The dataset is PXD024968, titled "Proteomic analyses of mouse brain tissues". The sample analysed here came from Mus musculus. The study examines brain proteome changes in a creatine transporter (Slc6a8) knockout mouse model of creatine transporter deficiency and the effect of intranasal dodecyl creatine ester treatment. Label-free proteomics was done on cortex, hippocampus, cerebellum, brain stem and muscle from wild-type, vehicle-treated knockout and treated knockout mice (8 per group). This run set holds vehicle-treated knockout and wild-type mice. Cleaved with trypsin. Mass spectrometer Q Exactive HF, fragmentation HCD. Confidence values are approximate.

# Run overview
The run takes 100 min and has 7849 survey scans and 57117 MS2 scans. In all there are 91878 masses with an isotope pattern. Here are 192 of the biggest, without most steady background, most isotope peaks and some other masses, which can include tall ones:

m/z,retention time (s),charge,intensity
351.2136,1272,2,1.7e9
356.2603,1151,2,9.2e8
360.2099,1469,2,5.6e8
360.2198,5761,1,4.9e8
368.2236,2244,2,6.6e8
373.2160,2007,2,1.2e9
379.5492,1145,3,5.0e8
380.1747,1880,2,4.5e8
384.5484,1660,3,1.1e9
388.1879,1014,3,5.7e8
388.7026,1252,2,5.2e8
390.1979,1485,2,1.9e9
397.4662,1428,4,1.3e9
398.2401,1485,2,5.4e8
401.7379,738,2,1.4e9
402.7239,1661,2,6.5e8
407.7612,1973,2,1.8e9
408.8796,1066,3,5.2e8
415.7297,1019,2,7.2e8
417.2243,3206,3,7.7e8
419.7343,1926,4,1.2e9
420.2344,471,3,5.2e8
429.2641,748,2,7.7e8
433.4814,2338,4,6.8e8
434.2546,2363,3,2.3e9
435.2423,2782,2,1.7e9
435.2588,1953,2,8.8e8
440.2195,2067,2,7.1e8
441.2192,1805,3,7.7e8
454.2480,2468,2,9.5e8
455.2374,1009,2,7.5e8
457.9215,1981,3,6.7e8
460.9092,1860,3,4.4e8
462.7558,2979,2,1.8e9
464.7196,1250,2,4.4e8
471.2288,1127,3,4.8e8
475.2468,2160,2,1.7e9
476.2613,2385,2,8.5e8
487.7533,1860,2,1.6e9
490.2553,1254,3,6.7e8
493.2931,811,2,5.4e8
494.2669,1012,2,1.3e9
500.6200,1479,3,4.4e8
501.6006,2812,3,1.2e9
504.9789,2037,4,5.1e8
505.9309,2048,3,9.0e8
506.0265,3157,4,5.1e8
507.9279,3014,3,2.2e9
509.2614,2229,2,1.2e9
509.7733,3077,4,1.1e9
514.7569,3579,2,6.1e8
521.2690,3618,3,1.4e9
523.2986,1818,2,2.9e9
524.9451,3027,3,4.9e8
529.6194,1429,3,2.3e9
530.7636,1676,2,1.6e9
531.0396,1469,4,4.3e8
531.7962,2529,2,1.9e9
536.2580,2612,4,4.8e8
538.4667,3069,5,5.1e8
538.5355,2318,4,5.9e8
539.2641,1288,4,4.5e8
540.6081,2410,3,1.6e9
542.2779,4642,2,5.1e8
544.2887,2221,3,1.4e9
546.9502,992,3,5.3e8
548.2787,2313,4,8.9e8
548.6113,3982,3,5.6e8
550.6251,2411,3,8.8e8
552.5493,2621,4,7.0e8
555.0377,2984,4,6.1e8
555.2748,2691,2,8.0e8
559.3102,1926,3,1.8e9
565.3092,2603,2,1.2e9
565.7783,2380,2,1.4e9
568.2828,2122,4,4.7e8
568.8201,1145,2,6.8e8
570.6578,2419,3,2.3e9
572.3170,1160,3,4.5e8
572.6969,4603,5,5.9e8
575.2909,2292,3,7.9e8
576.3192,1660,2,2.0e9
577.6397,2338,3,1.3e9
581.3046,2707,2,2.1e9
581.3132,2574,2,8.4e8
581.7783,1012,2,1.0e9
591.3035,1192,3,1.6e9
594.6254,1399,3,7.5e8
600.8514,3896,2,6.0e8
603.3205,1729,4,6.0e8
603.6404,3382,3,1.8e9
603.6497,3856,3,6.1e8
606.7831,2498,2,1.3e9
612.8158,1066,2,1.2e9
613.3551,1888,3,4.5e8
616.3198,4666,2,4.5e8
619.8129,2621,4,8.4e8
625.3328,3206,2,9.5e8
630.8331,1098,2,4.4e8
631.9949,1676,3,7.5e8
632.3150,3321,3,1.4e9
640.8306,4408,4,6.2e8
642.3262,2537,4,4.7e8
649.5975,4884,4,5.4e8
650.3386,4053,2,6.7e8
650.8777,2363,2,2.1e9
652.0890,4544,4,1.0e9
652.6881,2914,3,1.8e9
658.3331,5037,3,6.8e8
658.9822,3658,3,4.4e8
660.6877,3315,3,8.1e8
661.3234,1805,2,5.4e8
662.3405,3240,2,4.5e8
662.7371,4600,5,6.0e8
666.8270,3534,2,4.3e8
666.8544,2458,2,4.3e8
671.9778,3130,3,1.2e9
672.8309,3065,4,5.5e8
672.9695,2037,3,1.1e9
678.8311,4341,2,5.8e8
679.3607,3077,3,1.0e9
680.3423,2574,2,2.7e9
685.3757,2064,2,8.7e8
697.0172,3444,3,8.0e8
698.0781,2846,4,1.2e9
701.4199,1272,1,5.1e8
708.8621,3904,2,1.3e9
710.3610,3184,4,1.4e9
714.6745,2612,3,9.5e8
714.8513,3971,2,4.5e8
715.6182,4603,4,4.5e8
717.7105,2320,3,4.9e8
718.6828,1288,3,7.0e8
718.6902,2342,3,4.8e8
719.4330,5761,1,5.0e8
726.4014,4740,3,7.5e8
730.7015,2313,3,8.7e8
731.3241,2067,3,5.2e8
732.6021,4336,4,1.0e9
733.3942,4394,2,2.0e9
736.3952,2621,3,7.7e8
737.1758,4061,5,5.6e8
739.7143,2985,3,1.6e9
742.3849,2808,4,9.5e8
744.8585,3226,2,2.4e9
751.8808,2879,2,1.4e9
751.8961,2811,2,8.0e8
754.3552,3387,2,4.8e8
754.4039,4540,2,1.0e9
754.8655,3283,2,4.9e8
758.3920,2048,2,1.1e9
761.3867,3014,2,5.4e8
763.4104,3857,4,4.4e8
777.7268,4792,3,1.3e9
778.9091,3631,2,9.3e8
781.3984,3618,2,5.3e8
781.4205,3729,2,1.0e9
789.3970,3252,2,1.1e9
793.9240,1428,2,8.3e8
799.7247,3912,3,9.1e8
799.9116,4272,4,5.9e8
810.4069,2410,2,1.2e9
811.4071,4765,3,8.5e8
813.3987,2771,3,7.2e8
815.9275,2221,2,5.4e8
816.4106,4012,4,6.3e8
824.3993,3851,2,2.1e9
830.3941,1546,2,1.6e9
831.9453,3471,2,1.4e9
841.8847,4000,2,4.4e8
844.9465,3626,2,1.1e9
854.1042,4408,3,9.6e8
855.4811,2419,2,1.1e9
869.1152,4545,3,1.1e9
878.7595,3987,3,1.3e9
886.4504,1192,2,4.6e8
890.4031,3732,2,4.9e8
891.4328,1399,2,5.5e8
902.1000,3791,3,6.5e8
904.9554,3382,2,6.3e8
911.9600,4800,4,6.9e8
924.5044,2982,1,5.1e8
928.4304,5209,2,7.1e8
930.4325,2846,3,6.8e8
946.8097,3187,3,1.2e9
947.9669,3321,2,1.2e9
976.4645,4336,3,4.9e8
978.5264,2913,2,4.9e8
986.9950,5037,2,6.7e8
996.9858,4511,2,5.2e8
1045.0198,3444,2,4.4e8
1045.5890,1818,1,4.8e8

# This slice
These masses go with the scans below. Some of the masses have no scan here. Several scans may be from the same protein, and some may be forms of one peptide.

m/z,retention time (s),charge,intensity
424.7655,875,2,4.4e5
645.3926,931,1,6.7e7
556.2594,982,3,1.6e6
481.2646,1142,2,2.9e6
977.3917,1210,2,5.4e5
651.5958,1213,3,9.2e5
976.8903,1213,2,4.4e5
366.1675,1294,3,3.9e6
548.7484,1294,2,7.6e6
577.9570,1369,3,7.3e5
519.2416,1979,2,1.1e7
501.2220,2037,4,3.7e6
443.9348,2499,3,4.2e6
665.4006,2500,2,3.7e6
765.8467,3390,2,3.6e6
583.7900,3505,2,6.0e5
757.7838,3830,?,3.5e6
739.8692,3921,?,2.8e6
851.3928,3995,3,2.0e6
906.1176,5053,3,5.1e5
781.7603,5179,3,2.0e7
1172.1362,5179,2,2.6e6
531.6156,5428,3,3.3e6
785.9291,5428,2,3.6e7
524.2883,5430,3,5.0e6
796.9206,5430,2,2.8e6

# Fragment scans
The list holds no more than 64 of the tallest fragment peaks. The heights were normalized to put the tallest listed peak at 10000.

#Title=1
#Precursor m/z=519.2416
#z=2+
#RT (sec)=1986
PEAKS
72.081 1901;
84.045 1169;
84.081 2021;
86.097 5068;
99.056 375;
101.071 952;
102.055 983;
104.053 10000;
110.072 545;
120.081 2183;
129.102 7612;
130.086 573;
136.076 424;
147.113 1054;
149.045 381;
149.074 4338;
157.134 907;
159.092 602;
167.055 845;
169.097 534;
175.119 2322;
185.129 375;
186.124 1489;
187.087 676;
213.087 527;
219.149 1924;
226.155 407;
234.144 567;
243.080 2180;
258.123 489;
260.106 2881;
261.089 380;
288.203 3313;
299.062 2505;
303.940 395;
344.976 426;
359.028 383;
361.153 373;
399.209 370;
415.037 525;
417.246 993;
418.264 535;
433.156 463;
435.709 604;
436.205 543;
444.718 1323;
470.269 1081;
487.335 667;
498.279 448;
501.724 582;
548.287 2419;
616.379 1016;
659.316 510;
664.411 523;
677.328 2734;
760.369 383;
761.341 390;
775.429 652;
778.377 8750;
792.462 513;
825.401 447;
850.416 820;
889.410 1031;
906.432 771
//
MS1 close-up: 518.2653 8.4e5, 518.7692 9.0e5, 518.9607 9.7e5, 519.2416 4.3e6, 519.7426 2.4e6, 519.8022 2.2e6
Best match: MQTEMELR (near certain)
Matched peaks:
mz,ion
84.045,E-H2O immonium
86.097,L/I immonium
101.071,Q immonium
102.055,E immonium
104.053,M immonium
175.119,y1
243.080,b2-NH3
260.106,b2
261.089,internal EM
288.203,y2
361.153,b3
417.246,y3
444.718,y7-H2O++
548.287,y4
659.316,y5-H2O
677.328,y5
760.369,y6-H2O
778.377,y6
889.410,y7-NH3
906.432,y7

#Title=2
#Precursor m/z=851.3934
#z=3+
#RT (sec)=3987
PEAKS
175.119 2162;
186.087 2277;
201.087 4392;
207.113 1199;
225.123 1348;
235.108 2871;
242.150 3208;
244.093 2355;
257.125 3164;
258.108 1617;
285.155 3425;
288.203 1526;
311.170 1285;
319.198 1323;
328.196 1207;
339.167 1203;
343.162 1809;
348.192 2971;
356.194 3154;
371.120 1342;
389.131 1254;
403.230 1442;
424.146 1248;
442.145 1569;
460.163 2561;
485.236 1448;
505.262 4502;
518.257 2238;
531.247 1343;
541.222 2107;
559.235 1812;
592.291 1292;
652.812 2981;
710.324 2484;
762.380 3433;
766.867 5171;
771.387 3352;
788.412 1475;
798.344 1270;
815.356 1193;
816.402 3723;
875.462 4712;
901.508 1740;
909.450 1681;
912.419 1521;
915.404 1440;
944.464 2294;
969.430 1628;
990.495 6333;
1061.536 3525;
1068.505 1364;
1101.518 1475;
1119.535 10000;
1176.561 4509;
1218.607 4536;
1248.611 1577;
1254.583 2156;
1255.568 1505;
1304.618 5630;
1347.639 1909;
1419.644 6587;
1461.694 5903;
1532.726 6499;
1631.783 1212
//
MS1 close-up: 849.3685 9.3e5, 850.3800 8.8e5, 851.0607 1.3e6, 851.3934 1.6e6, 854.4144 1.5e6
Best match: no peptide assigned

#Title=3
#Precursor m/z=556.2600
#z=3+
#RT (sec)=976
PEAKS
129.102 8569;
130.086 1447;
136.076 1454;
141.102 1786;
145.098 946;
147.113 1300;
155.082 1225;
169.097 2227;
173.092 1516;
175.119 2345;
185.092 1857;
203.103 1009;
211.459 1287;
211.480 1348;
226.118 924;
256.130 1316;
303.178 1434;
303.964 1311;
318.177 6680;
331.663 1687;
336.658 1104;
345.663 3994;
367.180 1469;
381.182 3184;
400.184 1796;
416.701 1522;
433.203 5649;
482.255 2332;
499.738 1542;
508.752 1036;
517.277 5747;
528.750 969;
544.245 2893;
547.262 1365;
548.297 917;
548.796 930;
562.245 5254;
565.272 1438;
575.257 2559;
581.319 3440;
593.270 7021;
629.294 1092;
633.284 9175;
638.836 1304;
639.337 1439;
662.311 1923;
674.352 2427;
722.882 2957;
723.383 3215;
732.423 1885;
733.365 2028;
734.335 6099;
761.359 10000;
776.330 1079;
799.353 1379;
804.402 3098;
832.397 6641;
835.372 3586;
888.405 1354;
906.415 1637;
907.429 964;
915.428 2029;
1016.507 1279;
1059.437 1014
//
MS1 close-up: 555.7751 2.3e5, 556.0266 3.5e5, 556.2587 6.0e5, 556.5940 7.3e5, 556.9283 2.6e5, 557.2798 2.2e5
Best match: unidentified

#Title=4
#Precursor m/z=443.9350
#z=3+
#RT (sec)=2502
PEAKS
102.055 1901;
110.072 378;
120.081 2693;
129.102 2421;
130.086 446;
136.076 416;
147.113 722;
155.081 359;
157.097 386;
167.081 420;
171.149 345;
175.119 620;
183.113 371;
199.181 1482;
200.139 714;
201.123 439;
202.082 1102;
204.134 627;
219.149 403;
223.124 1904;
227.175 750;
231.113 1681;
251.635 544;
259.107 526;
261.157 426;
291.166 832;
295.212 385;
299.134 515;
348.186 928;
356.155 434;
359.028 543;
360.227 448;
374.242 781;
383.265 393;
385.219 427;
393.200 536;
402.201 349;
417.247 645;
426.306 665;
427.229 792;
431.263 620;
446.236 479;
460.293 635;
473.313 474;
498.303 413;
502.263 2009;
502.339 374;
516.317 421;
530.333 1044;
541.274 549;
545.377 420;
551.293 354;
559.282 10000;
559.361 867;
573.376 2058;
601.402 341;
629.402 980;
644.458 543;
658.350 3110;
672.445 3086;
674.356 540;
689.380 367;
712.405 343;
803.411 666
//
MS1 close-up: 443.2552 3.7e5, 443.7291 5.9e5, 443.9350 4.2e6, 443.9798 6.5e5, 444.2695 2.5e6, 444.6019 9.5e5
Best match: AKIIFVVGGPGSGK (near certain)
Matched peaks:
mz,ion
120.081,F immonium
129.102,y1-H2O
130.086,y1-NH3
147.113,y1
155.081,internal GP
157.097,internal VG
183.113,b2-NH3
199.181,internal II-CO
200.139,b2
202.082,internal GSG
204.134,y2
223.124,y5++
227.175,internal II
251.635,y6++
261.157,internal IF
291.166,y3
295.212,b3-H2O
299.134,internal GPGS
348.186,y4
360.227,internal IFV
374.242,internal IIF
426.306,b4
427.229,y5-H2O
473.313,internal IIFV
502.263,y6
502.339,internal KIIF
541.274,y7-H2O
545.377,a5
559.282,y7
573.376,b5
658.350,y8
672.445,b6

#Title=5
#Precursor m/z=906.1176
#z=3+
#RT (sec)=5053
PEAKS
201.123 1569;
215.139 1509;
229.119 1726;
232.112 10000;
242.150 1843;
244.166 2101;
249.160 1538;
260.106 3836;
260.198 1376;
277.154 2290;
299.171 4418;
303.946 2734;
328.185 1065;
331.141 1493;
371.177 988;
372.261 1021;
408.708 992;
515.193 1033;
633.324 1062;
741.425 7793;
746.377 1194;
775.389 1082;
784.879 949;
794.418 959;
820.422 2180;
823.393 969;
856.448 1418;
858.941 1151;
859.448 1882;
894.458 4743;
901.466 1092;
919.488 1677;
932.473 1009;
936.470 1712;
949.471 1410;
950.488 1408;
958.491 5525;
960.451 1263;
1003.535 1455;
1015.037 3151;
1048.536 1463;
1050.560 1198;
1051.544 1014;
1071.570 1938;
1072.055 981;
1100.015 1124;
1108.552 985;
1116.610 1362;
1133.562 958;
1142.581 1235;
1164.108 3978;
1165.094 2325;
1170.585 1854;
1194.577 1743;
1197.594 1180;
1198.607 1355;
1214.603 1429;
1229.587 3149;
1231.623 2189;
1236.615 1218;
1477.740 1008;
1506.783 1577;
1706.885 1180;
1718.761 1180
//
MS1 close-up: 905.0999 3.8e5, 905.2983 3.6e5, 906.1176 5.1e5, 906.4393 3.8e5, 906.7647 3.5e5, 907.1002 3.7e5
Best match: YLLQYQEPIPC[Carbamidomethyl]EQLVTALC[Carbamidomethyl]DIK with a sodium ion in place of a proton (+21.982 Da) (unlocalised) (toss-up)
Matched peaks:
mz,ion
249.160,a2
260.198,y2
277.154,b2
820.422,y7
901.466,y8-H2O
919.488,y8
960.451,b7
1100.015,y18++
1142.581,a9
1170.585,b9

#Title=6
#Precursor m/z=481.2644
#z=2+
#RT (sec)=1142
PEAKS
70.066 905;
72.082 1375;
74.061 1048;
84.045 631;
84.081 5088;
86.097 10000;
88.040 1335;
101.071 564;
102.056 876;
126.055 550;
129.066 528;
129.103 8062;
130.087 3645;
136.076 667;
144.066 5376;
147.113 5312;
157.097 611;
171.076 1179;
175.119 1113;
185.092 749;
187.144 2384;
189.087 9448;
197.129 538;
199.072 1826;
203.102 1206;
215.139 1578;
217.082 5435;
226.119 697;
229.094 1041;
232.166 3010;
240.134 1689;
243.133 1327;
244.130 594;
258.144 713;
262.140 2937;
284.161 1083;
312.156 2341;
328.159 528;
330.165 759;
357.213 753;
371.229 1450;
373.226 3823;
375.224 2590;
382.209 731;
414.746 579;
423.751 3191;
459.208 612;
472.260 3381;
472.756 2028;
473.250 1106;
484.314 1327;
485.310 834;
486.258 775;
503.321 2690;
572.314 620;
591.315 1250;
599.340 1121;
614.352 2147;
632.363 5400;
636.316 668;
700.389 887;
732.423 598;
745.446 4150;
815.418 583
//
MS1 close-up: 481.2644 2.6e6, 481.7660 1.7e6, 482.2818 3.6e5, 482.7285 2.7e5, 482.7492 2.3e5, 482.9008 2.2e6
Best match: DTLEKIDK (near certain)
Matched peaks:
mz,ion
74.061,T immonium
84.045,E-H2O immonium
84.081,K-NH3 immonium
86.097,L/I immonium
88.040,a1
102.056,E immonium
129.103,y1-H2O
130.087,y1-NH3
147.113,y1
187.144,internal TL-CO
189.087,a2
197.129,internal TL-H2O
199.072,b2-H2O
215.139,internal TL
217.082,b2
240.134,internal EK-H2O
243.133,internal LE
244.130,y2-H2O
258.144,internal EK
262.140,y2
312.156,b3-H2O
330.165,b3
357.213,y3-H2O
371.229,internal LEK
373.226,y6++
375.224,y3
414.746,y7-H2O++
423.751,y7++
459.208,b4
472.260,p-H2O++
472.756,p-NH3++
484.314,internal LEKI
485.310,y4-H2O
486.258,internal EKID
503.321,y4
614.352,y5-H2O
632.363,y5
700.389,b6
745.446,y6
815.418,b7

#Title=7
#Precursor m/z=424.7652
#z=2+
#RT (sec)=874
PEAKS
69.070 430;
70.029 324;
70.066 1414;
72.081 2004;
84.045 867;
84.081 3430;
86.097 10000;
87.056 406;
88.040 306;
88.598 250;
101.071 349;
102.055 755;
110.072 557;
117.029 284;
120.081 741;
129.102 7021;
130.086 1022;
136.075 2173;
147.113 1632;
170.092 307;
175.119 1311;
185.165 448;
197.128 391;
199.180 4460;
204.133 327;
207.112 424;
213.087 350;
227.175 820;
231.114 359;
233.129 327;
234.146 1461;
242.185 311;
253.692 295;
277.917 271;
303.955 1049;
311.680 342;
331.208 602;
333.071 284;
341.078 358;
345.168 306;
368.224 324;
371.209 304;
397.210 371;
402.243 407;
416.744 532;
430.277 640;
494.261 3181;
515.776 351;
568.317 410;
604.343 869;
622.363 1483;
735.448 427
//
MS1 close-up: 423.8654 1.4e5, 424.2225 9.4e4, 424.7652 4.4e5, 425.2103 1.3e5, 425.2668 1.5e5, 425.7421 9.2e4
Best match: IIKPYSK (near certain)
Matched peaks:
mz,ion
70.066,P immonium
84.081,K-NH3 immonium
86.097,L/I immonium
129.102,y1-H2O
130.086,y1-NH3
136.075,Y immonium
147.113,y1
199.180,a2
227.175,b2
234.146,y2
242.185,internal IK
311.680,y5++
368.224,y6++
397.210,y3
494.261,y4
604.343,y5-H2O
622.363,y5
735.448,y6

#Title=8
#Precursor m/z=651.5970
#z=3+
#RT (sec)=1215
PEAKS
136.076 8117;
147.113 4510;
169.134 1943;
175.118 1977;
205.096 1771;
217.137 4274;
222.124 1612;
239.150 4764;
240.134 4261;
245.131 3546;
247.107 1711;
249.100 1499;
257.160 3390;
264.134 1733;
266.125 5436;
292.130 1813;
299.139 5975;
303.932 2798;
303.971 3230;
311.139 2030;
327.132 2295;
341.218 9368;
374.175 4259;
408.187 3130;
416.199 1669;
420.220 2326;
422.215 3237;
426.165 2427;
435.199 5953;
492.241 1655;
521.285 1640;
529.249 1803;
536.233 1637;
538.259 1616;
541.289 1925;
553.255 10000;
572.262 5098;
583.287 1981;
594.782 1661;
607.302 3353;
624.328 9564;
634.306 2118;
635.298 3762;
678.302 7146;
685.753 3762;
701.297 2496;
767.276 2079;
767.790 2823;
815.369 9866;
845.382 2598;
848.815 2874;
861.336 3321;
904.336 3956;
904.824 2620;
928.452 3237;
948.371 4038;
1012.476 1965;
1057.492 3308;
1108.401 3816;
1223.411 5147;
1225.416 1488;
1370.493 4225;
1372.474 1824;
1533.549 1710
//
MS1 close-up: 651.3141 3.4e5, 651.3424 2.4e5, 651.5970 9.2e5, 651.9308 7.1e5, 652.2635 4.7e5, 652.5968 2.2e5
Best match: KQYYFDC[Carbamidomethyl]SC[Carbamidomethyl]EHC[Carbamidomethyl]QK (near certain)
Matched peaks:
mz,ion
136.076,Y immonium
147.113,y1
239.150,b2-H2O
240.134,b2-NH3
257.160,b2
420.220,b3
426.165,internal YFD
435.199,y3
572.262,y4
583.287,b4
685.753,y10++
701.297,y5
767.276,y11++
845.382,b6
848.815,y12++
861.336,y6
904.336,y13-NH3++
948.371,y7
1108.401,y8
1223.411,y9
1370.493,y10
1533.549,y11

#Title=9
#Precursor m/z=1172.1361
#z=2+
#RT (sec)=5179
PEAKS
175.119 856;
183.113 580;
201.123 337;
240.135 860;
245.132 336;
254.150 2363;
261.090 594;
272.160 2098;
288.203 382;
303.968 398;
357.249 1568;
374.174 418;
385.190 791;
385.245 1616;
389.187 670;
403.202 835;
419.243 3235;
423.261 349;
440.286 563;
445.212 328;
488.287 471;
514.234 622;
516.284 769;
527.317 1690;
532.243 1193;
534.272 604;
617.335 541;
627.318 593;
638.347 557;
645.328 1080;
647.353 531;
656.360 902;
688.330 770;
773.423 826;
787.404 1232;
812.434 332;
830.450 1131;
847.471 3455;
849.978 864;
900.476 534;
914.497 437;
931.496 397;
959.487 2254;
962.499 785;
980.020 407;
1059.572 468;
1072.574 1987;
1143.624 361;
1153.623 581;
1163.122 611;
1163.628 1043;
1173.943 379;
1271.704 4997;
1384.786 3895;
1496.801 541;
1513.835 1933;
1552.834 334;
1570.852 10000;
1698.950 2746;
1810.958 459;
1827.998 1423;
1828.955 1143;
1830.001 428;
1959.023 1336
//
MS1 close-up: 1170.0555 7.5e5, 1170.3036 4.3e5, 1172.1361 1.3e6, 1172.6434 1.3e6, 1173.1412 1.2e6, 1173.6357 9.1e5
Best match: LSAIMEKGELVPLDTVLDMLR (near certain)
Matched peaks:
mz,ion
175.119,y1
183.113,b2-H2O
201.123,b2
245.132,internal IM
254.150,b3-H2O
261.090,internal ME
272.160,b3
288.203,y2
357.249,a4
374.174,internal IME
385.245,b4
389.187,internal MEK
403.202,internal SAIM
419.243,y3
445.212,internal AIME
488.287,a5
516.284,b5
534.272,y4
617.335,a6
627.318,b6-H2O
645.328,b6
647.353,y5
773.423,b7
812.434,b8-H2O
830.450,b8
847.471,y7
849.978,y15++
914.497,y16++
931.496,a9
959.487,b9
962.499,y8
980.020,y17++
1072.574,b10
1153.623,b11-H2O
1163.122,p-H2O++
1163.628,p-NH3++
1271.704,y11
1384.786,y12
1496.801,b14
1513.835,y13
1552.834,y14-H2O
1570.852,y14
1698.950,y15
1810.958,y16-NH3
1827.998,y16
1959.023,y17

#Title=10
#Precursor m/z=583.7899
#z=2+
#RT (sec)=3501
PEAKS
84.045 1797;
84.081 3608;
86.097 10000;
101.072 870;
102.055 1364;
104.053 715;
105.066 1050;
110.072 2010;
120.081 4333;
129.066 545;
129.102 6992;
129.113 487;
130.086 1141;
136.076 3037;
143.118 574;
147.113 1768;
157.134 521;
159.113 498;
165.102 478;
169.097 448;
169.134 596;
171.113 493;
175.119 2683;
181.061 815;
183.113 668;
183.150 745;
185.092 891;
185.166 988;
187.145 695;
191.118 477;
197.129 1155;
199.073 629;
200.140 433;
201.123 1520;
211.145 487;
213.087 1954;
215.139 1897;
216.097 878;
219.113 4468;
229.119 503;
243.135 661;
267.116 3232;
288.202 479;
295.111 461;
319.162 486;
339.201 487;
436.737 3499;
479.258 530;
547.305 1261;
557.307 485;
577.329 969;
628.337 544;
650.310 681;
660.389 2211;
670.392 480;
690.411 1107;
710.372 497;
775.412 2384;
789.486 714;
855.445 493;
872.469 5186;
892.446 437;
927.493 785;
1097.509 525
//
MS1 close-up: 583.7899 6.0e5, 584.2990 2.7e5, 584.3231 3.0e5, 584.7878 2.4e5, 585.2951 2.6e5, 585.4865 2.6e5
Best match: YMPDIC[Carbamidomethyl]VIR (near certain)
Matched peaks:
mz,ion
86.097,L/I immonium
104.053,M immonium
129.113,R immonium
136.076,Y immonium
175.119,y1
267.116,a2
288.202,y2
295.111,b2
436.737,y7++
547.305,y4
660.389,y5
775.412,y6
855.445,y7-NH3
872.469,y7

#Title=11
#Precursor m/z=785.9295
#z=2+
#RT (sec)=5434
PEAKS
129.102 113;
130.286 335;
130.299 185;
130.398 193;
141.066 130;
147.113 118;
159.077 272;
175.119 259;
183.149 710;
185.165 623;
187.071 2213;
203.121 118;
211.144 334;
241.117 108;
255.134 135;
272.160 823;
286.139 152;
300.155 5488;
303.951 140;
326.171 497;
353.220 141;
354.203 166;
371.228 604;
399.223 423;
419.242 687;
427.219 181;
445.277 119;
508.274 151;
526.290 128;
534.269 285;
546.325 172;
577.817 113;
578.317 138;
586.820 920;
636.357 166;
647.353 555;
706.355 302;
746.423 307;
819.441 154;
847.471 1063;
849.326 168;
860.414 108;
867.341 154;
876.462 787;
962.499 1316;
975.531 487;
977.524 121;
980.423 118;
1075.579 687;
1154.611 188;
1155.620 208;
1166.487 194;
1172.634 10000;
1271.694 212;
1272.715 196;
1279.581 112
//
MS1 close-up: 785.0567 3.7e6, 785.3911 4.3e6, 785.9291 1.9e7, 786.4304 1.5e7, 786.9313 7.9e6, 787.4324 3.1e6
Compared with scan 9, the neutral mass is about 772.41 Da lighter. The peaks in common include that scan's y1, y3, y4, y5, y7, y8 and y11. Shifted by that mass: that scan's b9 to 187.071 (b2 here), b10 to 300.155 (b3 here).
Best match: GELVPLDTVLDMLR (near certain)
Matched peaks:
mz,ion
159.077,a2
175.119,y1
183.149,internal PL-CO
187.071,b2
211.144,internal PL
272.160,a3
300.155,b3
326.171,internal PLD
371.228,a4
399.223,b4
419.242,y3
427.219,internal PLDT
526.290,internal PLDTV
534.269,y4
577.817,y10-H2O++
578.317,y10-H2O++ M+1
586.820,y10++
636.357,y11++
647.353,y5
746.423,y6
847.471,y7
962.499,y8
1075.579,y9
1172.634,y10
1271.694,y11

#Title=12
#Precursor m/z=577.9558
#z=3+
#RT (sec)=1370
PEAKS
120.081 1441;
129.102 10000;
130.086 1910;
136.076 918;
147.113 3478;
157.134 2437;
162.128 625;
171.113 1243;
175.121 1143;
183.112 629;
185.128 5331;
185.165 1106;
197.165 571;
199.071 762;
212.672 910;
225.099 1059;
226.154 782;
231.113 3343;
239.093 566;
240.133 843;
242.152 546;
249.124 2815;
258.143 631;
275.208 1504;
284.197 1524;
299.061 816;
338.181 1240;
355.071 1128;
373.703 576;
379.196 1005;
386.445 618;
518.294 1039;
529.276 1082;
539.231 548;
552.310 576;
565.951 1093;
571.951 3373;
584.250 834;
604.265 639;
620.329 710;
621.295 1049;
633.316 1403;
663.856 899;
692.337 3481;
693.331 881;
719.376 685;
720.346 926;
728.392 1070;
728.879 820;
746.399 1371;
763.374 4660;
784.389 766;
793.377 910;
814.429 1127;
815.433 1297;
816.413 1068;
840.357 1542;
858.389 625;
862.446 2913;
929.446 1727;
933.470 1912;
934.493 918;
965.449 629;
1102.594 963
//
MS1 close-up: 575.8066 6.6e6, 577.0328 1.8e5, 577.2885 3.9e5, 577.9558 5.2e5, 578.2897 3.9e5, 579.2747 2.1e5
Best match: EFESHLDKLDNEKK (near certain)
Matched peaks:
mz,ion
120.081,F immonium
129.102,y1-H2O
130.086,y1-NH3
147.113,y1
249.124,a2
275.208,y2
338.181,internal SHL
373.703,y6++
518.294,y4
571.951,p-H2O+++
620.329,y10++
633.316,y5
663.856,y11++
719.376,y12-H2O++
728.392,y6-H2O
746.399,y6
793.377,b13++
840.357,b7-H2O
1102.594,y9

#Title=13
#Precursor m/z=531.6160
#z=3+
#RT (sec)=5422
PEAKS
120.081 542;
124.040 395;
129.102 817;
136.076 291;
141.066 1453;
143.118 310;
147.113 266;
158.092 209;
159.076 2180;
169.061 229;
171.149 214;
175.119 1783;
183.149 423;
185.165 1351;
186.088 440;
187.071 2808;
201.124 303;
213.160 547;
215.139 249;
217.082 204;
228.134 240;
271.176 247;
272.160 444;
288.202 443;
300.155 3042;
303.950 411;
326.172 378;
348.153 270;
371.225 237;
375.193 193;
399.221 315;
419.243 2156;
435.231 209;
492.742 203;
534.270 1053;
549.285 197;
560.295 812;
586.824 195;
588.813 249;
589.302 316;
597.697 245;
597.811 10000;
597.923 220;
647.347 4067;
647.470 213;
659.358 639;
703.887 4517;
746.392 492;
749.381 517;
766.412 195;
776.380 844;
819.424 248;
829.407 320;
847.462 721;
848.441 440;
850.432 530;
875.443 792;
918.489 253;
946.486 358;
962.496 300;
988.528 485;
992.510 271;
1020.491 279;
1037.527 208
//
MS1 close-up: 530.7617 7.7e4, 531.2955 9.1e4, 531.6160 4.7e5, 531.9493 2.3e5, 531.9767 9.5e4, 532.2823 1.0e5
Against scan 11, the neutral mass is about 21.98 Da heavier. The peaks in common include scan 11's b2, b3, b4, y1, y3, y4, y5 and y7. Shifted by that mass, divided by the ion's charge: scan 11's y10++ to 597.811.
Best match: GELVPLDTVLDMLR + a sodium ion in place of a proton (+21.982 Da) (site open) (very likely)
Matched peaks:
mz,ion
158.092,y1-NH3
159.076,a2
169.061,b2-H2O
175.119,y1
185.165,internal LV-CO
187.071,b2
201.124,internal TV
213.160,internal LV
271.176,y2-NH3
272.160,a3
288.202,y2
300.155,b3
348.153,internal PLD[Cation:Na]
371.225,a4
399.221,b4
419.243,y3
492.742,y8++
534.270,y4
549.285,y9++
589.302,y10-NH3++
597.811,y10++
647.347,y5
703.887,y12++
829.407,b8-H2O
847.462,y7
918.489,a9
946.486,b9

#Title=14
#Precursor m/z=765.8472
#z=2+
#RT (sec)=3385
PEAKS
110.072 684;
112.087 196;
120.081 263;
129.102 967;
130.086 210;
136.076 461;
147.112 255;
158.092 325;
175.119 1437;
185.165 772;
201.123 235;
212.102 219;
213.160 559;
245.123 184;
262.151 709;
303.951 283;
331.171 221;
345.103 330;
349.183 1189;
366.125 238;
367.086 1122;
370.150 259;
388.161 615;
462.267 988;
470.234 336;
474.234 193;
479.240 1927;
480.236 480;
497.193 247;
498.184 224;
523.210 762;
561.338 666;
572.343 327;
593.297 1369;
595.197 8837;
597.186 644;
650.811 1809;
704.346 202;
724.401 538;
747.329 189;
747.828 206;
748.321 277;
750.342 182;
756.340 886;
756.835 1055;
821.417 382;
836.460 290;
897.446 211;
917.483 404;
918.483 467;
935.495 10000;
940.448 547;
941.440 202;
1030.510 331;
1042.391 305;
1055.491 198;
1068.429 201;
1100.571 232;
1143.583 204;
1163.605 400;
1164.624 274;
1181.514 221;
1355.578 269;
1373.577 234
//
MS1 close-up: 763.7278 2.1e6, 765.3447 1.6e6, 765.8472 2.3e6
Best match: unidentified

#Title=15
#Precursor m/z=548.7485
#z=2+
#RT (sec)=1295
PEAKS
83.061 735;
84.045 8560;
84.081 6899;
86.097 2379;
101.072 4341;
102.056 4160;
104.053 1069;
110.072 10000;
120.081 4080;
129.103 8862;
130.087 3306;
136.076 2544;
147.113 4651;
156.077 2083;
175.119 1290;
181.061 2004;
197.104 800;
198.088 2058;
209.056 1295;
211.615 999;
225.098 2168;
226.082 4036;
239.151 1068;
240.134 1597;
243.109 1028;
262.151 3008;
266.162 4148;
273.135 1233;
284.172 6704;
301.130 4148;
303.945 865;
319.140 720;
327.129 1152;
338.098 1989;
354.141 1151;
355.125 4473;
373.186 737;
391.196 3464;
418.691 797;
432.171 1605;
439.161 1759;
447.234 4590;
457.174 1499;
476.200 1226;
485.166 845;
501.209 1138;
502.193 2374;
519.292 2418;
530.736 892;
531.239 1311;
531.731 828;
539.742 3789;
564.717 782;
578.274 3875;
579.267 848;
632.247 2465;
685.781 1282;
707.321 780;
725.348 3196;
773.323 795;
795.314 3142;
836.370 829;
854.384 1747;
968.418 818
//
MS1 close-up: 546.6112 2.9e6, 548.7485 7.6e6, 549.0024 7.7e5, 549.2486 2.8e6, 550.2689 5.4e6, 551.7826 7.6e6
Best match: QNEFMYHK (near certain)
Matched peaks:
mz,ion
84.045,E-H2O immonium
84.081,K-NH3 immonium
101.072,a1
102.056,E immonium
104.053,M immonium
110.072,H immonium
120.081,F immonium
129.103,y1-H2O
130.087,y1-NH3
136.076,Y immonium
147.113,y1
225.098,b2-H2O
226.082,b2-NH3
243.109,b2
266.162,y2-H2O
273.135,internal YH-CO
284.172,y2
301.130,internal YH
354.141,b3-H2O
355.125,b3-NH3
418.691,y6-H2O++
432.171,internal MYH
447.234,y3
476.200,y7-NH3++
501.209,b4-H2O
502.193,b4-NH3
539.742,p-H2O++
578.274,y4
632.247,b5-H2O
725.348,y5
795.314,b6-H2O
836.370,y6-H2O
854.384,y6
968.418,y7

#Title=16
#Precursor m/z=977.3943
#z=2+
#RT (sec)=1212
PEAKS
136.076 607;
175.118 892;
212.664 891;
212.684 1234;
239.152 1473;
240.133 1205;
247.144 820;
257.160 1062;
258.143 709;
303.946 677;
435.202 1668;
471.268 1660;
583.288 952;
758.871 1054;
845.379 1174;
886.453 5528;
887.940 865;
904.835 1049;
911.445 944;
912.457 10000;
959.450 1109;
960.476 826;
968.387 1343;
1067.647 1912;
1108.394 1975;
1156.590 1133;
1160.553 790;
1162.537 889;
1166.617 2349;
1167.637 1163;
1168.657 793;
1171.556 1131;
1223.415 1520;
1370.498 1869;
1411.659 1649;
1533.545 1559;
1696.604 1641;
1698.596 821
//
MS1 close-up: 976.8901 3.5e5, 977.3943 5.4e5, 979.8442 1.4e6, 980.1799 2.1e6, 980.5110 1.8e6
Best match: KQYYFDC[Carbamidomethyl]SC[Carbamidomethyl]EHC[Carbamidomethyl]QK isolated at M+1 (very likely)
Matched peaks:
mz,ion
136.076,Y immonium
239.152,b2-H2O
240.133,b2-NH3
257.160,b2
258.143,y2-NH3
435.202,y3
583.288,b4
845.379,b6
968.387,p-NH3++
1108.394,y8
1223.415,y9
1370.498,y10
1533.545,y11
1696.604,y12

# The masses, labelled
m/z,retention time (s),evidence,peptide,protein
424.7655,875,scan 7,IIKPYSK,Smyd2
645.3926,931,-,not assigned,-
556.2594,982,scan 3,not assigned,-
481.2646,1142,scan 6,DTLEKIDK,Smyd1
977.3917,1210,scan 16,KQYYFDC[Carbamidomethyl]SC[Carbamidomethyl]EHC[Carbamidomethyl]QK isolated at M+1,Smyd1
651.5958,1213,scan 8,KQYYFDC[Carbamidomethyl]SC[Carbamidomethyl]EHC[Carbamidomethyl]QK,Smyd1
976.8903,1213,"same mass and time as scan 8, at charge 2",KQYYFDC[Carbamidomethyl]SC[Carbamidomethyl]EHC[Carbamidomethyl]QK,Smyd1
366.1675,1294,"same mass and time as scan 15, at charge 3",QNEFMYHK,Smyd1
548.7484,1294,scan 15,QNEFMYHK,Smyd1
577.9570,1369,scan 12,EFESHLDKLDNEKK,Smyd2
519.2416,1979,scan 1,MQTEMELR,Smyd1
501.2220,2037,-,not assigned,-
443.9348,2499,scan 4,AKIIFVVGGPGSGK,Ak1
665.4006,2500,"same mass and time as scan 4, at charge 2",AKIIFVVGGPGSGK,Ak1
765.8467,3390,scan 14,not assigned,-
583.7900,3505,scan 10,YMPDIC[Carbamidomethyl]VIR,Usp9x
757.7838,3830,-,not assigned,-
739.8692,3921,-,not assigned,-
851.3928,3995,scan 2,not assigned,-
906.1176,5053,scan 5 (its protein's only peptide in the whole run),YLLQYQEPIPC[Carbamidomethyl]EQLVTALC[Carbamidomethyl]DIK with a sodium ion in place of a proton (+21.982 Da) (unlocalised) (only a guess),"Psma4, if the peptide is right (rests on one peptide)"
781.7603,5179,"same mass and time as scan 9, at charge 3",LSAIMEKGELVPLDTVLDMLR,Ak1
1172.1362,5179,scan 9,LSAIMEKGELVPLDTVLDMLR,Ak1
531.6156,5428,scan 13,GELVPLDTVLDMLR with a sodium ion in place of a proton (+21.982 Da) (unlocalised),Ak1
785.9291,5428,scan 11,GELVPLDTVLDMLR,Ak1
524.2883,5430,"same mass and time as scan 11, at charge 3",GELVPLDTVLDMLR,Ak1
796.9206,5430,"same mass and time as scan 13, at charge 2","GELVPLDTVLDMLR, carrying a sodium ion in place of a proton (+21.982 Da) at an undetermined site",Ak1

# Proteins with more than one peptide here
- Scans 1, 6, 8, 15 and 16: 4 peptides of Histone-lysine N-methyltransferase Smyd1 (Smyd1, P97443). These scans cover residues 268-281, 311-318, 442-449 and 453-460 of its 490 residues.
- Scans 4, 9, 11 and 13: 3 peptides of Adenylate kinase isoenzyme 1 (Ak1, Q9R0Y5). These scans cover residues 8-21 and 57-77 of its 194 residues.
- Scans 7 and 12: 2 peptides of N-lysine methyltransferase SMYD2 (Smyd2, Q8R5A0). These scans cover residues 133-146 and 366-372 of its 433 residues.